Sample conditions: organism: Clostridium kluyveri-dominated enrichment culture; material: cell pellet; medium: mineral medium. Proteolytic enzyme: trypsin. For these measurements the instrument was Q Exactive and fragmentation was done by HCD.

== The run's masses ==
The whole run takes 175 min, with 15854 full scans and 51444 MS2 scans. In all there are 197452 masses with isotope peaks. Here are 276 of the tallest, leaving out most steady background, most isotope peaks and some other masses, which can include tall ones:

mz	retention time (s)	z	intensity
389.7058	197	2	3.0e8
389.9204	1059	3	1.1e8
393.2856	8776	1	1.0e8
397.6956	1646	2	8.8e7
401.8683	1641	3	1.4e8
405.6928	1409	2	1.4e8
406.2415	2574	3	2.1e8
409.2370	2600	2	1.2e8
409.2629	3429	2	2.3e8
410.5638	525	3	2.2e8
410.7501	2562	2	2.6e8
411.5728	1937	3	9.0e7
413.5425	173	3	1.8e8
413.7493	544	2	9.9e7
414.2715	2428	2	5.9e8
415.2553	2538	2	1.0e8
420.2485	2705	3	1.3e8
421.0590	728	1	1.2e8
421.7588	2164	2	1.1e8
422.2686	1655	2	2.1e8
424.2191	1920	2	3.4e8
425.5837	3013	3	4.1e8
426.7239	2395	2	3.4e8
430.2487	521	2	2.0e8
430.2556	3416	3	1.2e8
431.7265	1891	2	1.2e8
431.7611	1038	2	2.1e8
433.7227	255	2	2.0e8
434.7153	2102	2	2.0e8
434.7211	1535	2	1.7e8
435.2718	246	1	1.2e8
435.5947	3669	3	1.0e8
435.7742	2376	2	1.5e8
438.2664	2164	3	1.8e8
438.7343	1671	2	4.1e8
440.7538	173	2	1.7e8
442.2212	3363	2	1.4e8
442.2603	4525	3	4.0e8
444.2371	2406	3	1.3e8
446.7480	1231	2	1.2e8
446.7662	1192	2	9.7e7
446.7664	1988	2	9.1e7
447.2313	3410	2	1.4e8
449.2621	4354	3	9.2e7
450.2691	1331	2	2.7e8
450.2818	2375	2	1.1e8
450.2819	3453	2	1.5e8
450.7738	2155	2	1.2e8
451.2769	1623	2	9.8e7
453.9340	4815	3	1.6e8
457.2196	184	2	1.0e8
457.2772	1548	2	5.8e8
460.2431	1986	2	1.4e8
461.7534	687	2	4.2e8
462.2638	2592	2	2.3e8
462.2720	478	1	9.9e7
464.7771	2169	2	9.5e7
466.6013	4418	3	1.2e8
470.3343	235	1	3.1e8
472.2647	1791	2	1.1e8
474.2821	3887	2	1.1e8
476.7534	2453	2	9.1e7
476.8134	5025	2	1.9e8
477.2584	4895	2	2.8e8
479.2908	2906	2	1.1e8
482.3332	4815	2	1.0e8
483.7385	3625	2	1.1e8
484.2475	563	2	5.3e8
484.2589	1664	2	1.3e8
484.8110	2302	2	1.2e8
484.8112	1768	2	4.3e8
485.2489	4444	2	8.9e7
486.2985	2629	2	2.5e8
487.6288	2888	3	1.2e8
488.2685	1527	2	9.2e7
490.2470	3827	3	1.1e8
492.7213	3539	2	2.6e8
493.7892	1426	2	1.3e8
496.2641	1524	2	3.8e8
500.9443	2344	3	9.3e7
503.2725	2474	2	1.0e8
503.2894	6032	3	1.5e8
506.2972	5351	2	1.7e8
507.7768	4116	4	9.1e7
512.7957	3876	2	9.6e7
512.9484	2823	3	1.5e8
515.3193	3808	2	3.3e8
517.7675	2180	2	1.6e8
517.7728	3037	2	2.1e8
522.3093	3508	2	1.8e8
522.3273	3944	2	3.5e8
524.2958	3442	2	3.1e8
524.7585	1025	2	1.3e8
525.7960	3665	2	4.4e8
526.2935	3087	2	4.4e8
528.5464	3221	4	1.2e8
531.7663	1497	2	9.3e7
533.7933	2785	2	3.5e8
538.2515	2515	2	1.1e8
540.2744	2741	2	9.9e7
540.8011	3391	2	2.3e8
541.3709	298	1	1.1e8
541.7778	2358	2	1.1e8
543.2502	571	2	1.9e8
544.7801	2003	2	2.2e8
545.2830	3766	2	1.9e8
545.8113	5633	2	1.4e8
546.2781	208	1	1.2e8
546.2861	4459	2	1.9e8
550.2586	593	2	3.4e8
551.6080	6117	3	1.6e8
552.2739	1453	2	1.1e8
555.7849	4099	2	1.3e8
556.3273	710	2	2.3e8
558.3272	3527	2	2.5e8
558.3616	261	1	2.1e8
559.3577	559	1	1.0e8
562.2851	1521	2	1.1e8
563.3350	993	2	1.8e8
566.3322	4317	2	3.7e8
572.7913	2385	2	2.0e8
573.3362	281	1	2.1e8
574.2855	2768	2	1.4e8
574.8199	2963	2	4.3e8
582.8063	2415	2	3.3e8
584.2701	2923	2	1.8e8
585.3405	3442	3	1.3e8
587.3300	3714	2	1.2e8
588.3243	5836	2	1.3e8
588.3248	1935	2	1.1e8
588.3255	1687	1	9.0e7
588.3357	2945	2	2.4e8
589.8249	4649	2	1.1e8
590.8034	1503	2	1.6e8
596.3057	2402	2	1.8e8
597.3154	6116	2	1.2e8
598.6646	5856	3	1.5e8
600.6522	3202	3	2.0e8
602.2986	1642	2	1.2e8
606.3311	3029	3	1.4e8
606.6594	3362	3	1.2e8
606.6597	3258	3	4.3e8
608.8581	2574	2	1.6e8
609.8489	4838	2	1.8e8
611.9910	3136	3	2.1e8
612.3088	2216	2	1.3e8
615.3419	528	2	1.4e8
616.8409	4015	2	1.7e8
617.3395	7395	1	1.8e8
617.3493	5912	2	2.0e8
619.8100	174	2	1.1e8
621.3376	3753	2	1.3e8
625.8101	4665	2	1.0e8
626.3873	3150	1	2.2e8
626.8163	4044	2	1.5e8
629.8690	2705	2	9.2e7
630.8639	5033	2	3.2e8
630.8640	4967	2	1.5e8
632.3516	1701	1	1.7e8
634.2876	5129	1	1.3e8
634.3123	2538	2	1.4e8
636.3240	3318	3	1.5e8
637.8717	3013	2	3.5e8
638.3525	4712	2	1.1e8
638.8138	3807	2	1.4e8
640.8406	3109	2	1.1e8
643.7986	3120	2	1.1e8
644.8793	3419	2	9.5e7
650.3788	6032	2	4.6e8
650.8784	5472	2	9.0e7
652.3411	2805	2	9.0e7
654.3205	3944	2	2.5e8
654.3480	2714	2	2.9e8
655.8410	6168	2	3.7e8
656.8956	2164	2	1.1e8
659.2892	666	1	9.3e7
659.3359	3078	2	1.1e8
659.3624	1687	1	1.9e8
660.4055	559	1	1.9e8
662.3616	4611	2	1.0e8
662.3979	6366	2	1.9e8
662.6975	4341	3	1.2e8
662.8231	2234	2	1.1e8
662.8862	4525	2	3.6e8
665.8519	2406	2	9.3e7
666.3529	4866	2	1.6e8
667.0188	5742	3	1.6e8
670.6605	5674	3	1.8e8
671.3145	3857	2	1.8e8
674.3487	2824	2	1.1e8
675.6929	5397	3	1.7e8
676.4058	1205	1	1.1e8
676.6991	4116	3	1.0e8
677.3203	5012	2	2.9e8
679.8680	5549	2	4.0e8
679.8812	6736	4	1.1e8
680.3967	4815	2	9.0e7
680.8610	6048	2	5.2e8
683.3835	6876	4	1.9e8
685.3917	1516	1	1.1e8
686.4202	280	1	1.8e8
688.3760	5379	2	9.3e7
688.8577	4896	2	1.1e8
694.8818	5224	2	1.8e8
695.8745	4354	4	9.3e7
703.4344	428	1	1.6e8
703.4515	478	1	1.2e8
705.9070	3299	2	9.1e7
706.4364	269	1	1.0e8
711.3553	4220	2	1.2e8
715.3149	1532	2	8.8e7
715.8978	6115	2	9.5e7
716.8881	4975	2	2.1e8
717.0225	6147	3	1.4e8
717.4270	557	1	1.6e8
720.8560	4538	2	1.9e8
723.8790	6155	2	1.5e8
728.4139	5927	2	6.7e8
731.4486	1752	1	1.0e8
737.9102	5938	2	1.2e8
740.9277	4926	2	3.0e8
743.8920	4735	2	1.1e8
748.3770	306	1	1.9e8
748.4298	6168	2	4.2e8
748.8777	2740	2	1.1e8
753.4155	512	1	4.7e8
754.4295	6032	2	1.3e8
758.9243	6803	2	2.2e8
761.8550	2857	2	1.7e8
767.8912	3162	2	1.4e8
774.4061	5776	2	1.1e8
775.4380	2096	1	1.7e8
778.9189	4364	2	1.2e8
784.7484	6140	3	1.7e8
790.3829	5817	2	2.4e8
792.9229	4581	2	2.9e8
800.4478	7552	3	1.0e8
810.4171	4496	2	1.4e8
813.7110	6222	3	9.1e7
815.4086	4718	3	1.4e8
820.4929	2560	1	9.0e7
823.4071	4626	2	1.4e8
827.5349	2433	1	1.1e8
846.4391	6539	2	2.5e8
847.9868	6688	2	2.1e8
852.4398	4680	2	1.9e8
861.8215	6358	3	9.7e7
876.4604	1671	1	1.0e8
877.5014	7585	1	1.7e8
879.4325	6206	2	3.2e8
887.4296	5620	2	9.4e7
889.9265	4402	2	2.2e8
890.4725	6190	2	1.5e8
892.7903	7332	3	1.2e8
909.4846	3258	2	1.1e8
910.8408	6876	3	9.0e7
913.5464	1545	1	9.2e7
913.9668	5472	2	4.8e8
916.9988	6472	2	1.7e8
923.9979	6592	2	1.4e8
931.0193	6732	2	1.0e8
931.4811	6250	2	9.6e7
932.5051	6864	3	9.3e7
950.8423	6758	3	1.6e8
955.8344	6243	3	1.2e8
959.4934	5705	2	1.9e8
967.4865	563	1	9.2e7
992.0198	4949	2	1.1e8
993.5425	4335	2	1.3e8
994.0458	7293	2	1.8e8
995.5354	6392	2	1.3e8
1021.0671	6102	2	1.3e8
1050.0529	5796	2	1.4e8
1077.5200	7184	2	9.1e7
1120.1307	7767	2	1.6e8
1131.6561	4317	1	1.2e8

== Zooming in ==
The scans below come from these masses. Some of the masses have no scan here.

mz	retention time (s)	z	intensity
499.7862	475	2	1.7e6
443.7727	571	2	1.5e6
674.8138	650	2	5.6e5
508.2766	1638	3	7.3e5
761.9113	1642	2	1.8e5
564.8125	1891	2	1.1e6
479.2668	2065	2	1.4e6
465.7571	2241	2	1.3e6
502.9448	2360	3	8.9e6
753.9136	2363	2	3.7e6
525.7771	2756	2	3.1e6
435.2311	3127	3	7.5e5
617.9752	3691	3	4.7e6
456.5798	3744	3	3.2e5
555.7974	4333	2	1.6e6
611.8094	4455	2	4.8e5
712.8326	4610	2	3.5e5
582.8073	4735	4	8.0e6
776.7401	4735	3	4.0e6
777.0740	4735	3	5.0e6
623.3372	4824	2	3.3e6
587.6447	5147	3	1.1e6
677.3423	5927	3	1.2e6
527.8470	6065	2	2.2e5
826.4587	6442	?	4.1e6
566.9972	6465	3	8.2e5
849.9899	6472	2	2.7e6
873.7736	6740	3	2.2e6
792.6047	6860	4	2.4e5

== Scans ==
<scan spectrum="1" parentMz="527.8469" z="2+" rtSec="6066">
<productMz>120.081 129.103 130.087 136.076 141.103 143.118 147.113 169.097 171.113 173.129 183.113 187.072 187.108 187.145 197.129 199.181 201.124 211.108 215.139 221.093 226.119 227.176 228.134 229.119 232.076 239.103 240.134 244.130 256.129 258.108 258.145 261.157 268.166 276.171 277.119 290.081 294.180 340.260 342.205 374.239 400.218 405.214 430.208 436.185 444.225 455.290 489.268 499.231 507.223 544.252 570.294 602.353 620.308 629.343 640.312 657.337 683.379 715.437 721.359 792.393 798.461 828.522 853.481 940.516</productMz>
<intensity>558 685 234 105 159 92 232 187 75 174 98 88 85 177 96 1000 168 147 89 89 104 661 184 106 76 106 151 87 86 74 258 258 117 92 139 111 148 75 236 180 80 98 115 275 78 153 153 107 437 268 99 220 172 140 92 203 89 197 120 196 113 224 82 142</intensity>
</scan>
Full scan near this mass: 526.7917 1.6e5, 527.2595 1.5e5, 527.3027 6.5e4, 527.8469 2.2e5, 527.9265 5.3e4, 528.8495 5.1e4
Annotated peaks:
- 147.11: y1
- 261.16: y2
- 374.24: y3
- 489.27: y4
- 602.35: y5
- 715.44: y6
- 828.52: y7
- 227.18: b2
- 340.26: b3
- 129.10: y1-18
- 130.09: y1-17
- 244.13: y2-17
- 199.18: a2
- 342.21: internal LLD
- 455.29: internal ILLD
Best hit: LLILLDLNK
ID confidence: high

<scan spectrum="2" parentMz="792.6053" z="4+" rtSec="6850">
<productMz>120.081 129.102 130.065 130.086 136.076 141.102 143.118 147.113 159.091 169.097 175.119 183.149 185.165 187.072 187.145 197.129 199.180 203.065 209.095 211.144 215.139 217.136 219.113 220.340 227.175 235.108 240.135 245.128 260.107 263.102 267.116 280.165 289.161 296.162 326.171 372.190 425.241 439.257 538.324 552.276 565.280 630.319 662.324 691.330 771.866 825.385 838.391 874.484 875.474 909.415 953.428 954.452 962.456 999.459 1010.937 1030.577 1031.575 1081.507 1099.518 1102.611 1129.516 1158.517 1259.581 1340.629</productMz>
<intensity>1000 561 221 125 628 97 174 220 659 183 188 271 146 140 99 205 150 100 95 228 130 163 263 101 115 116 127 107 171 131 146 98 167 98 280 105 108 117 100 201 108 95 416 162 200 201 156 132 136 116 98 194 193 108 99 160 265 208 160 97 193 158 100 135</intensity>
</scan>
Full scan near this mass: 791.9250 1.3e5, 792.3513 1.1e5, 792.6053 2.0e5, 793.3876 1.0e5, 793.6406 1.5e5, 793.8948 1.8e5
Annotated peaks:
- 175.12: y1
- 289.16: y2
- 565.28: y4
- 662.32: y5
- 825.39: y6
- 962.46: y7
- 1099.52: y8
- 771.87: y12^2
- 909.42: y15^2
- 197.13: b2
- 326.17: b3
- 425.24: b4
- 538.32: b5
- 999.46: b8
- 1081.51: y8-18
- 203.07: internal DS
- 217.14: internal PF-28
- 219.11: internal FA
- 235.11: internal FD-28
- 245.13: internal PF
- 263.10: internal FD
- 439.26: internal PEVI
- 120.08: F immonium
- 136.08: Y immonium
- 159.09: W immonium
Best hit: VPEVIDC(cam)WFDSGSMPFAQHHYPFENR at M+2
ID confidence: high

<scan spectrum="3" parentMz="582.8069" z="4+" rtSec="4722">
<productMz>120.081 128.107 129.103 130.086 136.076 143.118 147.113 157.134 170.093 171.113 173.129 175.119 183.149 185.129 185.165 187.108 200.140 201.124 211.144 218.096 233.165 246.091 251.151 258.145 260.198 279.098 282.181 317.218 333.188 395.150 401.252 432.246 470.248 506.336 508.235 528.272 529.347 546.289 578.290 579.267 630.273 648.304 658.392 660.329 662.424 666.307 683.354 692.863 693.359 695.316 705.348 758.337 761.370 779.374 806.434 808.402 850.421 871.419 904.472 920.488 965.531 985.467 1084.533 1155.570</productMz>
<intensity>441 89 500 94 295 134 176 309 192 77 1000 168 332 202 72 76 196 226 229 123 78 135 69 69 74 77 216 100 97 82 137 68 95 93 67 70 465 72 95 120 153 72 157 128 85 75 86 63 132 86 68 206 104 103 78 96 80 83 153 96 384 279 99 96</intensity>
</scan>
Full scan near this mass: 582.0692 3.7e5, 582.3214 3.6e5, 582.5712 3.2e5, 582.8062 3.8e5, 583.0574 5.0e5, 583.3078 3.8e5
Annotated peaks:
- 175.12: y1
- 333.19: y3
- 470.25: y4
- 630.27: y5
- 758.34: y6
- 871.42: y7
- 985.47: y8
- 1084.53: y9
- 1155.57: y10
- 578.29: y10^2
- 683.35: y12^2
- 546.29: y15^3
- 185.13: b2
- 282.18: b3
- 579.27: b5
- 850.42: b8
- 157.13: a2
- 395.15: internal PC(cam)H
- 508.24: internal PC(cam)HL
- 666.31: internal PC(cam)HLAS
Best hit: LAPC(cam)HLASLPLAVNIQC(cam)HSAR
ID confidence: high

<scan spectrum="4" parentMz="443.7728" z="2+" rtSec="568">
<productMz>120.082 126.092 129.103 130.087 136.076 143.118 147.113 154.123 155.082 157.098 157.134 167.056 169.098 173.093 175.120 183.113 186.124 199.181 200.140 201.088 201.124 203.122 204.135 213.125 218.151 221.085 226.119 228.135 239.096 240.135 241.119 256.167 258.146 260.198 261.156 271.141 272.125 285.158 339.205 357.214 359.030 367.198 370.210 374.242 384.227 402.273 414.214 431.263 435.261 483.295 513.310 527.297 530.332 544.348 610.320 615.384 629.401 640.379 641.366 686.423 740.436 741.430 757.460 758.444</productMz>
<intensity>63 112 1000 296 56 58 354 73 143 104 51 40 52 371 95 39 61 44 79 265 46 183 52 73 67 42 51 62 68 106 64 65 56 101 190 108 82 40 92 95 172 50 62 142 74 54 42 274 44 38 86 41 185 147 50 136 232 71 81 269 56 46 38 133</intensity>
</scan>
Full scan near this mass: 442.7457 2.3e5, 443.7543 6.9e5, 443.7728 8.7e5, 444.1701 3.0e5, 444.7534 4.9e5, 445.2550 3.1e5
Annotated peaks:
- 147.11: y1
- 260.20: y2
- 374.24: y3
- 530.33: y5
- 629.40: y6
- 758.44: y7
- 258.15: b2
- 357.21: b3
- 513.31: b5
- 740.44: b7
- 129.10: y1-18
- 130.09: y1-17
- 240.14: b2-18
- 241.12: b2-17
- 339.21: b3-18
- 610.32: b6-17
- 435.26: precursor-17^2
- 256.17: internal VGV
- 271.14: internal GVN
- 370.21: internal VGVN
- 384.23: internal GVNL
Best hit: KEVGVNLK
ID confidence: high

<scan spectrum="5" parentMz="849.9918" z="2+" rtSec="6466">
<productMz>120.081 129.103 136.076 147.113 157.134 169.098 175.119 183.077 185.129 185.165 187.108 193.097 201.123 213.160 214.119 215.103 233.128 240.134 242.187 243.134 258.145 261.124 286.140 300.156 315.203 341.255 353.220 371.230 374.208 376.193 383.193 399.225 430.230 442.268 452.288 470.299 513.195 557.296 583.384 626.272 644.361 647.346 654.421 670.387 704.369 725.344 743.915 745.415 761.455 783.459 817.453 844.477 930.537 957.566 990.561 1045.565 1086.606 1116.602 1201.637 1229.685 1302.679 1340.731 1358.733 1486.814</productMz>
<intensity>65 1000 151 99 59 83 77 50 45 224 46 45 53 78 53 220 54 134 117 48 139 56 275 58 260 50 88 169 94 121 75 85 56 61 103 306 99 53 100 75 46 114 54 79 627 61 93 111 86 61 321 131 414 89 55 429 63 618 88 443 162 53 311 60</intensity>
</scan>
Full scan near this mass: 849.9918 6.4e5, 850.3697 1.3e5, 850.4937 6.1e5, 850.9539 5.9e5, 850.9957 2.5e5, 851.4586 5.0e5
Annotated peaks:
- 175.12: y1
- 376.19: y4
- 647.35: y7
- 704.37: y8
- 817.45: y9
- 930.54: y10
- 1045.57: y11
- 1116.60: y12
- 1229.69: y13
- 1358.73: y14
- 1486.81: y15
- 743.92: y15^2
- 213.16: b2
- 341.26: b3
- 470.30: b4
- 583.38: b5
- 654.42: b6
- 452.29: b4-18
- 185.17: a2
- 157.13: internal LA-28
- 185.13: internal LA
- 240.13: internal KE-18
- 242.19: internal LK
- 243.13: internal EL
- 258.15: internal KE
- 300.16: internal LAD
- 353.22: internal LKE-18
- 371.23: internal LKE
- 399.23: internal DLLG
- 442.27: internal KELA
Best hit: VLKELADLLGGTIGGSR
ID confidence: high

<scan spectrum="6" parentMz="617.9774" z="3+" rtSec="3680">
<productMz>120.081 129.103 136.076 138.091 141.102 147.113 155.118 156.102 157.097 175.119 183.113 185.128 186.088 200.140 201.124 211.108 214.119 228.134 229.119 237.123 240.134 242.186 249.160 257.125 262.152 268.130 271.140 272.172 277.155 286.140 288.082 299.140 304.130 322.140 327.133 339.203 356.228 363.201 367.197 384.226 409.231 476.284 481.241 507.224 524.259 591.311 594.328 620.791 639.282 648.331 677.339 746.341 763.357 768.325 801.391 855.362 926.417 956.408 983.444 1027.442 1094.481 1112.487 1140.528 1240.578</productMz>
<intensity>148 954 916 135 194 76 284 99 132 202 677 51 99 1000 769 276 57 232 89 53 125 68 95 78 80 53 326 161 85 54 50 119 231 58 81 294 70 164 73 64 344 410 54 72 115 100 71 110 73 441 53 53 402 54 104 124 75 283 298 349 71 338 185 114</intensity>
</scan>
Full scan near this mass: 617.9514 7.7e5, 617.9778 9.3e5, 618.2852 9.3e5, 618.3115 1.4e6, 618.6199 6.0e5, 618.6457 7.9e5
Annotated peaks:
- 175.12: y1
- 262.15: y2
- 363.20: y3
- 476.28: y4
- 591.31: y5
- 648.33: y6
- 763.36: y7
- 926.42: y8
- 983.44: y9
- 1112.49: y10
- 1240.58: y11
- 620.79: y11^2
- 677.34: y12^2
- 229.12: b2
- 286.14: b3
- 1094.48: y10-18
- 211.11: b2-18
- 268.13: b3-18
- 367.20: b4-18
- 481.24: b5-18
- 594.33: b6-18
- 201.12: a2
- 129.10: internal VG-28
- 157.10: internal VG
- 200.14: internal NL-28
- 214.12: internal VN
- 228.13: internal NL
- 242.19: internal LK
- 271.14: internal GVN
- 288.08: internal N(deam)GD
- 356.23: internal NLK
- 384.23: internal GVNL
- 136.08: Y immonium
Best hit: EVGVNLKEGYN(deam)GDLTSR
ID confidence: medium
Competing matches: EVGVNLKEGYN(deam)GDITSR (very low)
I/L variants: identical fragment masses.

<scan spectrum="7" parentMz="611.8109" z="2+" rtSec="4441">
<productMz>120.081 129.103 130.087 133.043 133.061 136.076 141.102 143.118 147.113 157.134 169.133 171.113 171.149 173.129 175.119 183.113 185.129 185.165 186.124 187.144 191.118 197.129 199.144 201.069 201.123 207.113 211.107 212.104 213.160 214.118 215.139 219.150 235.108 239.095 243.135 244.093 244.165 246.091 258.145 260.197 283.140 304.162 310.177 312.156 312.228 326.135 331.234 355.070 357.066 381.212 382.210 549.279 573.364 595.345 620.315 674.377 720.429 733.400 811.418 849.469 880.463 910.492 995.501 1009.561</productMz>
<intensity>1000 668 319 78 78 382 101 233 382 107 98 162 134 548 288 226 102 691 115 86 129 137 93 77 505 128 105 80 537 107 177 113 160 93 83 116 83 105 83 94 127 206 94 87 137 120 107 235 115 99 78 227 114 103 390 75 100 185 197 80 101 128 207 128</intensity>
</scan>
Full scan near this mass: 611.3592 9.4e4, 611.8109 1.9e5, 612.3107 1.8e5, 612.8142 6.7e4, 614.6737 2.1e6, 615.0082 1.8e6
Annotated peaks:
- 147.11: y1
- 260.20: y2
- 331.23: y3
- 573.36: y5
- 720.43: y6
- 849.47: y7
- 246.09: b2
- 129.10: y1-18
- 130.09: y1-17
- 120.08: F immonium
Best hit: MNQEFIEALK
ID confidence: fairly high

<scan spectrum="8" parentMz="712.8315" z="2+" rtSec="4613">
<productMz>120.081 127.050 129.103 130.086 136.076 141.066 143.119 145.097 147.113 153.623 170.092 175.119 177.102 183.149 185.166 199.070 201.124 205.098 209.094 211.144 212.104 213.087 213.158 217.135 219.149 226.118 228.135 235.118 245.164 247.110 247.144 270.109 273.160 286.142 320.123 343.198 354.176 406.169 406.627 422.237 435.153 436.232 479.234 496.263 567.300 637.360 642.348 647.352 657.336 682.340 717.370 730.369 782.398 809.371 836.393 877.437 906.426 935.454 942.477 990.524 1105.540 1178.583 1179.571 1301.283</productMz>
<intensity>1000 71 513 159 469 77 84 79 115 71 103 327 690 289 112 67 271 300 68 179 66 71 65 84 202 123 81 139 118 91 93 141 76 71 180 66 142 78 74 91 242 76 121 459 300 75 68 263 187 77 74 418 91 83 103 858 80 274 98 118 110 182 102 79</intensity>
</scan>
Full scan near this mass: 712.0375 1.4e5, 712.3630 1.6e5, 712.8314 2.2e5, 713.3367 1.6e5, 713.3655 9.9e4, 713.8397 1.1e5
Annotated peaks:
- 175.12: y1
- 496.26: y4
- 567.30: y5
- 730.37: y6
- 877.44: y7
- 990.52: y8
- 1105.54: y9
- 205.10: b2
- 320.12: b3
- 435.15: b4
- 479.23: y4-17
- 177.10: a2
- 235.12: internal PH
- 120.08: F immonium
- 136.08: Y immonium
Best hit: GFDDIFYAPHSR
ID confidence: high

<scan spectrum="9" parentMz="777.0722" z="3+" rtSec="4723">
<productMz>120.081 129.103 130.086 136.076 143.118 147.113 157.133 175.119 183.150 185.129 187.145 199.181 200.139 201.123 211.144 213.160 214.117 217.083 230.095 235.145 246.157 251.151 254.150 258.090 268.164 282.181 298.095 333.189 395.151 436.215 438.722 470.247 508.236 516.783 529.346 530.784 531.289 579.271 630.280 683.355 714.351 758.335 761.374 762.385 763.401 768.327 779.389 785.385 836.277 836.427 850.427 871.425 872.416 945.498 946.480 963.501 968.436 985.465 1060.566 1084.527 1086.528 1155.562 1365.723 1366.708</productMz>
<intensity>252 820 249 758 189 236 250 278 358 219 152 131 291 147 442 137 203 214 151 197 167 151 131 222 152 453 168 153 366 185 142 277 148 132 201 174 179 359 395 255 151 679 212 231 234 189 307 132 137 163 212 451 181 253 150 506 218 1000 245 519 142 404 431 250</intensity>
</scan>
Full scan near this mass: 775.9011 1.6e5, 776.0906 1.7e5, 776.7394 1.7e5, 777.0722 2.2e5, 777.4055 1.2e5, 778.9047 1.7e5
Annotated peaks:
- 175.12: y1
- 246.16: y2
- 333.19: y3
- 470.25: y4
- 630.28: y5
- 758.34: y6
- 871.43: y7
- 436.22: y7^2
- 985.47: y8
- 1084.53: y9
- 1155.56: y10
- 1365.72: y12
- 683.36: y12^2
- 185.13: b2
- 282.18: b3
- 579.27: b5
- 763.40: b7
- 850.43: b8
- 963.50: b9
- 1060.57: b10
- 530.78: b10^2
- 968.44: y8-17
- 945.50: b9-18
- 157.13: a2
- 183.15: internal LP-28
- 201.12: internal SL
- 211.14: internal LP
- 214.12: internal VN
- 230.10: internal PC(cam)-28
- 251.15: internal HL
- 258.09: internal PC(cam)
- 298.10: internal C(cam)H
- 395.15: internal PC(cam)H
- 508.24: internal PC(cam)HL
- 531.29: b10^2 13C
Best hit: LAPC(cam)HLASLPLAVNIQC(cam)HSAR at M+1
ID confidence: high

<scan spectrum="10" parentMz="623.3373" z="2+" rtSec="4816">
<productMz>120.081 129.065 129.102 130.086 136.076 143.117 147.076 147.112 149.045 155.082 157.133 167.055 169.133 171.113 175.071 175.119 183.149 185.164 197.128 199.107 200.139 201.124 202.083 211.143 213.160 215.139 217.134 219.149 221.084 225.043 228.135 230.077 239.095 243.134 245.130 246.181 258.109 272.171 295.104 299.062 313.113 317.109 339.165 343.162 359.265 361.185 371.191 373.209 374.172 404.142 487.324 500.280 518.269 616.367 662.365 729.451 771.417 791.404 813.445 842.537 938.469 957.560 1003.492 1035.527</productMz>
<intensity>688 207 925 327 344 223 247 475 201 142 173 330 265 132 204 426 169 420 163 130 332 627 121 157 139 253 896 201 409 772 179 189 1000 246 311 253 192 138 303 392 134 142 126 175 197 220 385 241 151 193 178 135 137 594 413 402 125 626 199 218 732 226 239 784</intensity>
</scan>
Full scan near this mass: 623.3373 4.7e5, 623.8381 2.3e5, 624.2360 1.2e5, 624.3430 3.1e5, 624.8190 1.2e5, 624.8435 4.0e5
Annotated peaks:
- 147.11: y1
- 246.18: y2
- 359.27: y3
- 487.32: y4
- 616.37: y5
- 729.45: y6
- 842.54: y7
- 957.56: y8
- 175.07: b2
- 404.14: b4
- 129.10: y1-18
- 130.09: y1-17
- 147.08: a2
Best hit: SSNDLIEQIVK
ID confidence: high

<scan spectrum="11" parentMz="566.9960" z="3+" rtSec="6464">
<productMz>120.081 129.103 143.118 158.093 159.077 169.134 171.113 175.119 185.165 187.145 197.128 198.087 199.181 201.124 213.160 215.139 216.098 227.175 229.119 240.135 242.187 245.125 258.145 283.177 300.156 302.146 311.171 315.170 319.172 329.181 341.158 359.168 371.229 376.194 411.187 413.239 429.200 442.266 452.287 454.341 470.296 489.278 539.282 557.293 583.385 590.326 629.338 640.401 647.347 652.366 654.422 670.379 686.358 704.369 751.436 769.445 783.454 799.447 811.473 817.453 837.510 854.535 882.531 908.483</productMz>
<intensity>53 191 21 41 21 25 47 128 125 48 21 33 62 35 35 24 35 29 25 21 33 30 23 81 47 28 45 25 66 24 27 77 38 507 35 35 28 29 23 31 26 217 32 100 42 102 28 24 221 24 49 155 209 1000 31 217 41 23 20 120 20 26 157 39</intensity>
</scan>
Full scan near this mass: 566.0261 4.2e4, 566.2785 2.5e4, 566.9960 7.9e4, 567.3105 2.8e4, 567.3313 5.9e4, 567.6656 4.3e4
The same neutral mass as scan 5, at another charge and at about the same time. Shared peaks include that scan's b4, b5, b6, y1, y4, y7, y8 and y9.
Annotated peaks:
- 175.12: y1
- 319.17: y3
- 376.19: y4
- 489.28: y5
- 590.33: y6
- 647.35: y7
- 704.37: y8
- 817.45: y9
- 213.16: b2
- 470.30: b4
- 583.39: b5
- 654.42: b6
- 769.45: b7
- 882.53: b8
- 158.09: y1-17
- 245.13: y2-17
- 302.15: y3-17
- 359.17: y4-17
- 629.34: y7-18
- 315.17: y7-18^2
- 686.36: y8-18
- 799.45: y9-18
- 452.29: b4-18
- 751.44: b7-18
- 185.17: a2
- 854.54: a8
- 143.12: internal LG-28
- 159.08: internal GT
- 171.11: internal LG
- 187.15: internal TI-28
- 197.13: internal TI-18
- 198.09: internal GGT-18
- 199.18: internal LL-28
- 201.12: internal DL-28
- 215.14: internal TI
- 216.10: internal GGT
- 227.18: internal LL
- 229.12: internal DL
- 240.14: internal KE-18
- 242.19: internal LK
- 258.15: internal KE
- 300.16: internal LAD
- 329.18: internal LGGT
- 371.23: internal LKE
- 413.24: internal LADL
- 429.20: internal ELAD
- 442.27: internal KELA
Best hit: VLKELADLLGGTIGGSR
ID confidence: high

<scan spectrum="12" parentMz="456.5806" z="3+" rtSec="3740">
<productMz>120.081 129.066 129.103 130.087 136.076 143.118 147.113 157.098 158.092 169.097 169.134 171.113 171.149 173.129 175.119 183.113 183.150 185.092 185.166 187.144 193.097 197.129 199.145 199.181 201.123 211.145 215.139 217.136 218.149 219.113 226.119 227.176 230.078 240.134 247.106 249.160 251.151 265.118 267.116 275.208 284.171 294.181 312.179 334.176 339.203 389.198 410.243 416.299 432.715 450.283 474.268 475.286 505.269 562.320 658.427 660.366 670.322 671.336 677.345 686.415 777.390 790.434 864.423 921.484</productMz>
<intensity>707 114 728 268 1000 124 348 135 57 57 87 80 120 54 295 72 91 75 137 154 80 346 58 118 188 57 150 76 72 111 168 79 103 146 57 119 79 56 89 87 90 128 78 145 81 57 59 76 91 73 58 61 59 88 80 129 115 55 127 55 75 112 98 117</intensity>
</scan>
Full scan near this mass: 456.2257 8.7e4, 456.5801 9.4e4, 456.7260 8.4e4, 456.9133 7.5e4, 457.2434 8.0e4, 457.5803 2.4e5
Annotated peaks:
- 147.11: y1
- 275.21: y2
- 475.29: y4
- 562.32: y5
- 677.35: y6
- 790.43: y7
- 171.11: b2
- 129.10: y1-18
- 130.09: y1-17
- 143.12: a2
- 334.18: internal GLY
- 136.08: Y immonium
Best hit: IGLYMIDSAEKK
ID confidence: high

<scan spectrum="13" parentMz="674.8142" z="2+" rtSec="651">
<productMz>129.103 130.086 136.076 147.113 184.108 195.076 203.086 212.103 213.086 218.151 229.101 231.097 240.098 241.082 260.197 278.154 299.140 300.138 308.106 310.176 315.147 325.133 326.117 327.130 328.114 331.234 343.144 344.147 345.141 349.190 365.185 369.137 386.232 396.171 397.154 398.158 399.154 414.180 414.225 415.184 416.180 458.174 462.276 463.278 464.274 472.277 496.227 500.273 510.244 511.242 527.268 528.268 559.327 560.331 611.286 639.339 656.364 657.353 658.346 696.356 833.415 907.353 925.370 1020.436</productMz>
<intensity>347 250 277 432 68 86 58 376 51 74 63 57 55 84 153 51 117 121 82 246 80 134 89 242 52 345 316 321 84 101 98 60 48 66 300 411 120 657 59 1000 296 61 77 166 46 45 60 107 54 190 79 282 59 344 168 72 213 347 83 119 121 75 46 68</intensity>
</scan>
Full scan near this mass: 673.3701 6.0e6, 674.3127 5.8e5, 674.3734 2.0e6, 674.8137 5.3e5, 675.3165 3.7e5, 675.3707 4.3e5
Annotated peaks:
- 147.11: y1
- 310.18: y2
- 639.34: y5
- 696.36: y6
- 833.42: y7
- 925.37: b8
- 129.10: y1-18
- 130.09: y1-17
- 241.08: b2-18
- 369.14: b3-18
- 907.35: b8-18
- 1020.44: b9-18
- 231.10: a2
- 136.08: Y immonium
Best hit: EEQQHGESIYK at M+1
ID confidence: high

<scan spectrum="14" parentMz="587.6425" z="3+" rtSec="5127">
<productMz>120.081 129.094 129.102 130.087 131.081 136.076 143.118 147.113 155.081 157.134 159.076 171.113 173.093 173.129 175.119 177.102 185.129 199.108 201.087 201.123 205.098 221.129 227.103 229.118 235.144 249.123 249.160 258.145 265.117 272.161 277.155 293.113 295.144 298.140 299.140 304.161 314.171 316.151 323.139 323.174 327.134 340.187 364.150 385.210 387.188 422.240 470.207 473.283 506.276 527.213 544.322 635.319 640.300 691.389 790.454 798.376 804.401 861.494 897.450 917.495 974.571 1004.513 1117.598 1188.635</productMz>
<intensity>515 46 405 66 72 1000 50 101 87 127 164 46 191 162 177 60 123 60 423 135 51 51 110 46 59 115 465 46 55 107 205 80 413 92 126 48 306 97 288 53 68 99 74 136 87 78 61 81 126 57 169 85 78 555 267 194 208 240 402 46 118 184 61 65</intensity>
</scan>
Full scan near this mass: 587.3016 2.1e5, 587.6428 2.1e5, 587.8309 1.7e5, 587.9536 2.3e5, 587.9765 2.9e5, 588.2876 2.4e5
Annotated peaks: -
Best hit: no confident match

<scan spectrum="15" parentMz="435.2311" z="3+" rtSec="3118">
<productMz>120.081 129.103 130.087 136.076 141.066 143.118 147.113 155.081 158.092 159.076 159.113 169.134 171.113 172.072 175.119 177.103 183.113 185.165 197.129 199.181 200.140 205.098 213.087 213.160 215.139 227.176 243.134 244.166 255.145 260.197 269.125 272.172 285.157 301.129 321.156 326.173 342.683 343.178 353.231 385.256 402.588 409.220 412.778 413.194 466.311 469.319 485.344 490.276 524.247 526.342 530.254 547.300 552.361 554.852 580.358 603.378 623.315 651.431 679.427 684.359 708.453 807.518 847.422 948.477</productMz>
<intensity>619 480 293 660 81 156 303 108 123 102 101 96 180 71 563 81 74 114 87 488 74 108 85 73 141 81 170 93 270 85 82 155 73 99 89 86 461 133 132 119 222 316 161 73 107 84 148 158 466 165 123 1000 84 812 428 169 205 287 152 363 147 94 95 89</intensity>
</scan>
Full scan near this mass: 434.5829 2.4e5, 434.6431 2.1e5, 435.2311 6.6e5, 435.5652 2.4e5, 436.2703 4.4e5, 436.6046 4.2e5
Annotated peaks: -
Best hit: no reliable match

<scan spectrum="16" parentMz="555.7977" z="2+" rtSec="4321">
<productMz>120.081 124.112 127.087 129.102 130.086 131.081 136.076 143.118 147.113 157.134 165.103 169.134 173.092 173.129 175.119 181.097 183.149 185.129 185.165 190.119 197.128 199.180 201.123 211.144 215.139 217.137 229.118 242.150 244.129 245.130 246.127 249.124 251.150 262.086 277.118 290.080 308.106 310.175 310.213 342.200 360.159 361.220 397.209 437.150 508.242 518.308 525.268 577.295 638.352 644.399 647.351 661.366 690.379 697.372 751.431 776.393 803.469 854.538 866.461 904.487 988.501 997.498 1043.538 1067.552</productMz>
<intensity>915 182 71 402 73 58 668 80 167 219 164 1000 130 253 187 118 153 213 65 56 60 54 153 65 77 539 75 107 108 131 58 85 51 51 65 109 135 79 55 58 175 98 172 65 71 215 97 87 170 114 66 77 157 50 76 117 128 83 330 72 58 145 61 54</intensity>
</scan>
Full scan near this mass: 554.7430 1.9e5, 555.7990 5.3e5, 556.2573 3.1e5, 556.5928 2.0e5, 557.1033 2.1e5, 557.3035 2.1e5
Annotated peaks:
- 147.11: y1
- 310.18: y2
- 397.21: y3
- 525.27: y4
- 638.35: y5
- 751.43: y6
- 866.46: y7
- 997.50: y8
- 245.13: b2
- 360.16: b3
- 129.10: y1-18
- 130.09: y1-17
- 508.24: y4-17
- 217.14: a2
- 342.20: internal DII
- 136.08: Y immonium
Best hit: LMDIIQSYK
ID confidence: high

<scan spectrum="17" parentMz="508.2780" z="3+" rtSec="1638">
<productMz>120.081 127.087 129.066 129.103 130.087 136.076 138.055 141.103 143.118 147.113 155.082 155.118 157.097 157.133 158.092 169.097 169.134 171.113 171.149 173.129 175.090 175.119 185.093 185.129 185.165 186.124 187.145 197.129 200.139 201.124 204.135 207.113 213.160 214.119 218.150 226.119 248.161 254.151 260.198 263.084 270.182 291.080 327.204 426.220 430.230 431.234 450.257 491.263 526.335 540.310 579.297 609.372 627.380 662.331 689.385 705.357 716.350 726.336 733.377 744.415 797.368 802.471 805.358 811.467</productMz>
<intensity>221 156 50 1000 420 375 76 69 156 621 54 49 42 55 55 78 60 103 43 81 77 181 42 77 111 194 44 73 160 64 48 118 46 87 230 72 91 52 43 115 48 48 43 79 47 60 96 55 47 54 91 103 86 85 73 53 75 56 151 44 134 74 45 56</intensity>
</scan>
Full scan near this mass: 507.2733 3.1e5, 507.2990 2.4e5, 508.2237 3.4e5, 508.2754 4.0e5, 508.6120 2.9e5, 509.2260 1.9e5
Annotated peaks:
- 147.11: y1
- 248.16: y2
- 450.26: y4
- 579.30: y5
- 726.34: y6
- 797.37: y7
- 200.14: b2
- 526.34: b6
- 627.38: b7
- 129.10: y1-18
- 130.09: y1-17
- 733.38: y7-64
- 609.37: b7-18
- 214.12: internal AAA
- 327.20: internal LAAA
Best hit: AKLAAATVAM(ox)ETTTK
ID confidence: high

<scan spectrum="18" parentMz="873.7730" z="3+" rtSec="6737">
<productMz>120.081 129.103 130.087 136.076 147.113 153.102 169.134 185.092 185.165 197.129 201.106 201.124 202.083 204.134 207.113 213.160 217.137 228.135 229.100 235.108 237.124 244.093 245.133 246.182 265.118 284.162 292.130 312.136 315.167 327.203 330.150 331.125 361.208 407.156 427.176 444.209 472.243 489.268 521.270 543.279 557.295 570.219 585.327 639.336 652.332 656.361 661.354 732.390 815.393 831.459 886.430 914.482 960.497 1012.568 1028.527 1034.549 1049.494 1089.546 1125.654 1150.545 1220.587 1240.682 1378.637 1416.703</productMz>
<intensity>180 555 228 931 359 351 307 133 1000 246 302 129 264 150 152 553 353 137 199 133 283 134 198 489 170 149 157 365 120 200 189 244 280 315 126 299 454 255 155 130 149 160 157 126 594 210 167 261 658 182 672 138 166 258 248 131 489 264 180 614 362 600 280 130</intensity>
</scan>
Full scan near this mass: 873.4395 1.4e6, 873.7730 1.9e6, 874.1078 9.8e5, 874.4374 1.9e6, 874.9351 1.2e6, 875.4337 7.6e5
Annotated peaks:
- 147.11: y1
- 246.18: y2
- 361.21: y3
- 489.27: y4
- 652.33: y5
- 815.39: y6
- 886.43: y7
- 1049.49: y8
- 1150.55: y9
- 1378.64: y11
- 213.16: b2
- 327.20: b3
- 543.28: b5
- 656.36: b6
- 1012.57: b9
- 1125.65: b10
- 1240.68: b11
- 129.10: y1-18
- 130.09: y1-17
- 472.24: y4-17
- 639.34: b6-17
- 185.17: a2
- 201.11: internal PM-28
- 202.08: internal NS
- 207.11: internal YA-28
- 228.14: internal LN
- 229.10: internal PM
- 235.11: internal YA
- 237.12: internal TY-28
- 244.09: internal QD
- 265.12: internal TY
- 292.13: internal YQ
- 312.14: internal PMT-18
- 315.17: internal LNS
- 330.15: internal PMT
- 331.13: internal NSE
- 407.16: internal YQD
- 444.21: internal LNSE
- 570.22: internal YYQD
- 136.08: Y immonium
Best hit: VLNSELIKDIDPMTYAYYQDVK at M+1
ID confidence: high

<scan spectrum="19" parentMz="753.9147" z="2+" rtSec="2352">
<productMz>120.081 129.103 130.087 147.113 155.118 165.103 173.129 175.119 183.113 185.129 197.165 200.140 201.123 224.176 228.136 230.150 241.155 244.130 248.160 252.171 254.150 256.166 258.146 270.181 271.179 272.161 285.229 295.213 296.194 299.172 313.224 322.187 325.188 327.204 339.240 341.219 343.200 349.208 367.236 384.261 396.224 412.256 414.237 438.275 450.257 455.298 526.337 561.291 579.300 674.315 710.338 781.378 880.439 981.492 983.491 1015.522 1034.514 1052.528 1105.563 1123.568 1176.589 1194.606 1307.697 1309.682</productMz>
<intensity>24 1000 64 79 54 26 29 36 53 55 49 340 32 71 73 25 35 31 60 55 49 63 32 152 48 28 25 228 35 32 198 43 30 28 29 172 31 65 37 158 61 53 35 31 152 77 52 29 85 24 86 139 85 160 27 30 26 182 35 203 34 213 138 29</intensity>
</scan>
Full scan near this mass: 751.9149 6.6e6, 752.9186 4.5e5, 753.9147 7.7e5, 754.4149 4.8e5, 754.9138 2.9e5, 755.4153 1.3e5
Against scan 17, this peptide measures about 16.00 Da lighter. Shared peaks include that scan's b2, b6, y1, y2, y4 and y5. Moved by the same mass: scan 17's y6 to 710.34, y7 to 781.38.
Annotated peaks:
- 147.11: y1
- 248.16: y2
- 349.21: y3
- 450.26: y4
- 579.30: y5
- 710.34: y6
- 781.38: y7
- 880.44: y8
- 981.49: y9
- 1052.53: y10
- 1123.57: y11
- 1194.61: y12
- 1307.70: y13
- 200.14: b2
- 313.22: b3
- 384.26: b4
- 455.30: b5
- 526.34: b6
- 129.10: y1-18
- 130.09: y1-17
- 230.15: y2-18
- 561.29: y5-18
- 1034.51: y10-18
- 1105.56: y11-18
- 1176.59: y12-18
- 183.11: b2-17
- 295.21: b3-18
- 296.19: b3-17
- 367.24: b4-17
- 438.28: b5-17
- 285.23: a3
- 173.13: internal TV-28
- 185.13: internal LA
- 201.12: internal TV
- 244.13: internal AAT
- 254.15: internal ATV-18
- 256.17: internal LAA
- 272.16: internal ATV
- 327.20: internal LAAA
- 343.20: internal AATV
Best hit: AKLAAATVAMETTTK
ID confidence: high

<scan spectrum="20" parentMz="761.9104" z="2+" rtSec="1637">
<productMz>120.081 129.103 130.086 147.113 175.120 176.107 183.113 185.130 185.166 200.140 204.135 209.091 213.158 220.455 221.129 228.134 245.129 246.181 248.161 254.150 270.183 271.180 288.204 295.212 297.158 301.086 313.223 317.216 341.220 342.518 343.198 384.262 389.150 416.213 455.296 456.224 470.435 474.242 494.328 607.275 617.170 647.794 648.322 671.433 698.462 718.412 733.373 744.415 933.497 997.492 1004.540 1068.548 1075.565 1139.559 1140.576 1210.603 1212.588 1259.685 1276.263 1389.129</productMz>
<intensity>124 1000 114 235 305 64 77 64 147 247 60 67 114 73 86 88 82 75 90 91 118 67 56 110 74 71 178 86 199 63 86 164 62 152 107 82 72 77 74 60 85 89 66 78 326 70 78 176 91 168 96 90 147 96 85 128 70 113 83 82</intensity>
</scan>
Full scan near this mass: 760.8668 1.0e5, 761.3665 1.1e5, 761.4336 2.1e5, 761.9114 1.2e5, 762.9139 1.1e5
Same neutral mass as scan 17, in a different charge state and at about the same time. Shared peaks include scan 17's b2, y1 and y2.
Annotated peaks:
- 147.11: y1
- 248.16: y2
- 997.49: y9
- 1139.56: y11
- 1210.60: y12
- 200.14: b2
- 313.22: b3
- 384.26: b4
- 455.30: b5
- 129.10: y1-18
- 130.09: y1-17
- 733.37: y7-64
- 1075.57: y11-64
- 1259.69: y13-64
- 183.11: b2-17
- 295.21: b3-18
- 343.20: internal AATV
Best hit: AKLAAATVAM(ox)ETTTK
ID confidence: high

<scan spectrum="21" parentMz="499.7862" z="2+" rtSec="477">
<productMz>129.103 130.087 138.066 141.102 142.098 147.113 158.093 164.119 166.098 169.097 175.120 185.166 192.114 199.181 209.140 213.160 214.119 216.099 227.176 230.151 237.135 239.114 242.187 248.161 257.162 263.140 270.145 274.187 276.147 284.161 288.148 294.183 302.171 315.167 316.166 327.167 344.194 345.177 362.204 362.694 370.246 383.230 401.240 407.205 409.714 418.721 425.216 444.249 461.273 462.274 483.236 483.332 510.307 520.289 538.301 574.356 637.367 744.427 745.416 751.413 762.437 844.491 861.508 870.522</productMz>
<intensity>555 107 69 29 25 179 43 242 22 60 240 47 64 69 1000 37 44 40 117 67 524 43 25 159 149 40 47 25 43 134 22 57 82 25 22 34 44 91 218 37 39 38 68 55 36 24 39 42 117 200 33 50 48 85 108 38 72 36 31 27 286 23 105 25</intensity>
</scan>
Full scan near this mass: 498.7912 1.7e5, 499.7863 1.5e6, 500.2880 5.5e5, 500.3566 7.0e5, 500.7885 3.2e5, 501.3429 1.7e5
Annotated peaks:
- 147.11: y1
- 248.16: y2
- 362.20: y3
- 461.27: y4
- 574.36: y5
- 762.44: y7
- 861.51: y8
- 237.14: b2
- 425.22: b4
- 538.30: b5
- 637.37: b6
- 751.41: b7
- 129.10: y1-18
- 130.09: y1-17
- 230.15: y2-18
- 344.19: y3-18
- 345.18: y3-17
- 444.25: y4-17
- 744.43: y7-18
- 745.42: y7-17
- 407.21: b4-18
- 520.29: b5-18
- 209.14: a2
- 510.31: a5
- 185.17: internal IV-28
- 213.16: internal IV
- 214.12: internal VN
- 216.10: internal NT
- 284.16: internal STI-18
- 302.17: internal STI
- 315.17: internal VNT
- 401.24: internal VSTI
Best hit: HVSTIVNTK
ID confidence: high

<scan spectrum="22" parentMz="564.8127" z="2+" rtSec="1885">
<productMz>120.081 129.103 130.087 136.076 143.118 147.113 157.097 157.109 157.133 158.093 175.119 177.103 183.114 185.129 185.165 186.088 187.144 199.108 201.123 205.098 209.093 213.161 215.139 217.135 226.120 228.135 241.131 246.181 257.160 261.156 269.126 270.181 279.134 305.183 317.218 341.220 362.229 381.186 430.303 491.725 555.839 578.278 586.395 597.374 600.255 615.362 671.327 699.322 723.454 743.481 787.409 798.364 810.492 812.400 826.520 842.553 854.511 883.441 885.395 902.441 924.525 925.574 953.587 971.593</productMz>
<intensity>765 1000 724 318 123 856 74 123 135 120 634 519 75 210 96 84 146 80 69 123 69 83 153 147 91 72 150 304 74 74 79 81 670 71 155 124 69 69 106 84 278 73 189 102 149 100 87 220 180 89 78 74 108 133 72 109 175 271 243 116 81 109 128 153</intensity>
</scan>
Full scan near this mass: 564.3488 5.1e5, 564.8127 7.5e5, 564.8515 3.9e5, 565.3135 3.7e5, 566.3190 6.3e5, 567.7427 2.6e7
Annotated peaks:
- 147.11: y1
- 246.18: y2
- 317.22: y3
- 430.30: y4
- 586.40: y6
- 723.45: y7
- 362.23: y7^2
- 810.49: y8
- 924.53: y9
- 205.10: b2
- 600.26: b6
- 699.32: b7
- 812.40: b8
- 883.44: b9
- 129.10: y1-18
- 130.09: y1-17
- 177.10: a2
- 671.33: a7
- 157.10: internal GV
- 157.13: internal IA-28
- 185.13: internal IA
- 185.17: internal VI-28
- 213.16: internal VI
- 270.18: internal GVI
- 341.22: internal GVIA
- 381.19: internal SHGV
- 120.08: F immonium
Best hit: GFNSHGVIAVK
ID confidence: high
Another precursor seems to contribute: REVVIVSAVR, charge 2, m/z 564.35; its peaks: y1 175.12, b5 597.37, y7 743.48, y8 842.55, b8 854.51, y9 971.59

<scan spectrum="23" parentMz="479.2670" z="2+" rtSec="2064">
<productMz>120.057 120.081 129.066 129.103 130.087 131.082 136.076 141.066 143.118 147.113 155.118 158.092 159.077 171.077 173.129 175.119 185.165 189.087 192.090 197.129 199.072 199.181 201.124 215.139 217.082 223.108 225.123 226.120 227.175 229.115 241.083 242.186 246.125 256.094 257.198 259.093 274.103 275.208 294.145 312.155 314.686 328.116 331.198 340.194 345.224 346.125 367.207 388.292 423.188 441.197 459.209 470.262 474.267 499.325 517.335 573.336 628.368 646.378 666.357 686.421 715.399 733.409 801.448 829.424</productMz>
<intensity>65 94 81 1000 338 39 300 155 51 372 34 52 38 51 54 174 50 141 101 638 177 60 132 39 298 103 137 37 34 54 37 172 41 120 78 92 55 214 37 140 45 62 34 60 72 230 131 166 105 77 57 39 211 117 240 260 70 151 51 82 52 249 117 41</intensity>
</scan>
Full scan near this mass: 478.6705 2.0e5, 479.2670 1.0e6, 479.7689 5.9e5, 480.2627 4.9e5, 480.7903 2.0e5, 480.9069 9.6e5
Annotated peaks:
- 147.11: y1
- 275.21: y2
- 388.29: y3
- 517.34: y4
- 646.38: y5
- 733.41: y6
- 367.21: y6^2
- 225.12: b2
- 312.16: b3
- 441.20: b4
- 129.10: y1-18
- 130.09: y1-17
- 257.20: y2-18
- 499.33: y4-18
- 628.37: y5-18
- 314.69: y5-18^2
- 715.40: y6-18
- 294.15: b3-18
- 423.19: b4-18
- 197.13: a2
- 470.26: precursor-18^2
- 328.12: internal SEE-18
- 346.13: internal SEE
- 459.21: internal LSEE
Best hit: (pyro)-QLSEELKK
ID confidence: high

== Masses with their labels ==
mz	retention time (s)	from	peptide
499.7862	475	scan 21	HVSTIVNTK
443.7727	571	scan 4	KEVGVNLK
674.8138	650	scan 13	EEQQHGESIYK at M+1
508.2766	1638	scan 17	AKLAAATVAM(ox)ETTTK
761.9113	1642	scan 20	AKLAAATVAM(ox)ETTTK
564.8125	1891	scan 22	GFNSHGVIAVK
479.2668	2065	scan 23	(pyro)-QLSEELKK
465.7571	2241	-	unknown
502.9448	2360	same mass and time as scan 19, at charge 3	AKLAAATVAMETTTK
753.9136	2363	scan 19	AKLAAATVAMETTTK
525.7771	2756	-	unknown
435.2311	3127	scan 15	unknown
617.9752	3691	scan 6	EVGVNLKEGYN(deam)GDLTSR (I or L uncertain)
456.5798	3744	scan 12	IGLYMIDSAEKK
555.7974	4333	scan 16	LMDIIQSYK
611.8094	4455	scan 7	MNQEFIEALK
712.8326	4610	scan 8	GFDDIFYAPHSR
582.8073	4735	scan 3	LAPC(cam)HLASLPLAVNIQC(cam)HSAR
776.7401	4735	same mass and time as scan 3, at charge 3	LAPC(cam)HLASLPLAVNIQC(cam)HSAR
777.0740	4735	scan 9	LAPC(cam)HLASLPLAVNIQC(cam)HSAR at M+1
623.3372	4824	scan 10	SSNDLIEQIVK
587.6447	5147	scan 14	unknown
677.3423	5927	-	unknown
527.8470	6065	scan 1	LLILLDLNK
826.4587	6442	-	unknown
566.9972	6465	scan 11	VLKELADLLGGTIGGSR
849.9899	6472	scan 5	VLKELADLLGGTIGGSR
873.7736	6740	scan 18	VLNSELIKDIDPMTYAYYQDVK at M+1
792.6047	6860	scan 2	VPEVIDC(cam)WFDSGSMPFAQHHYPFENR at M+2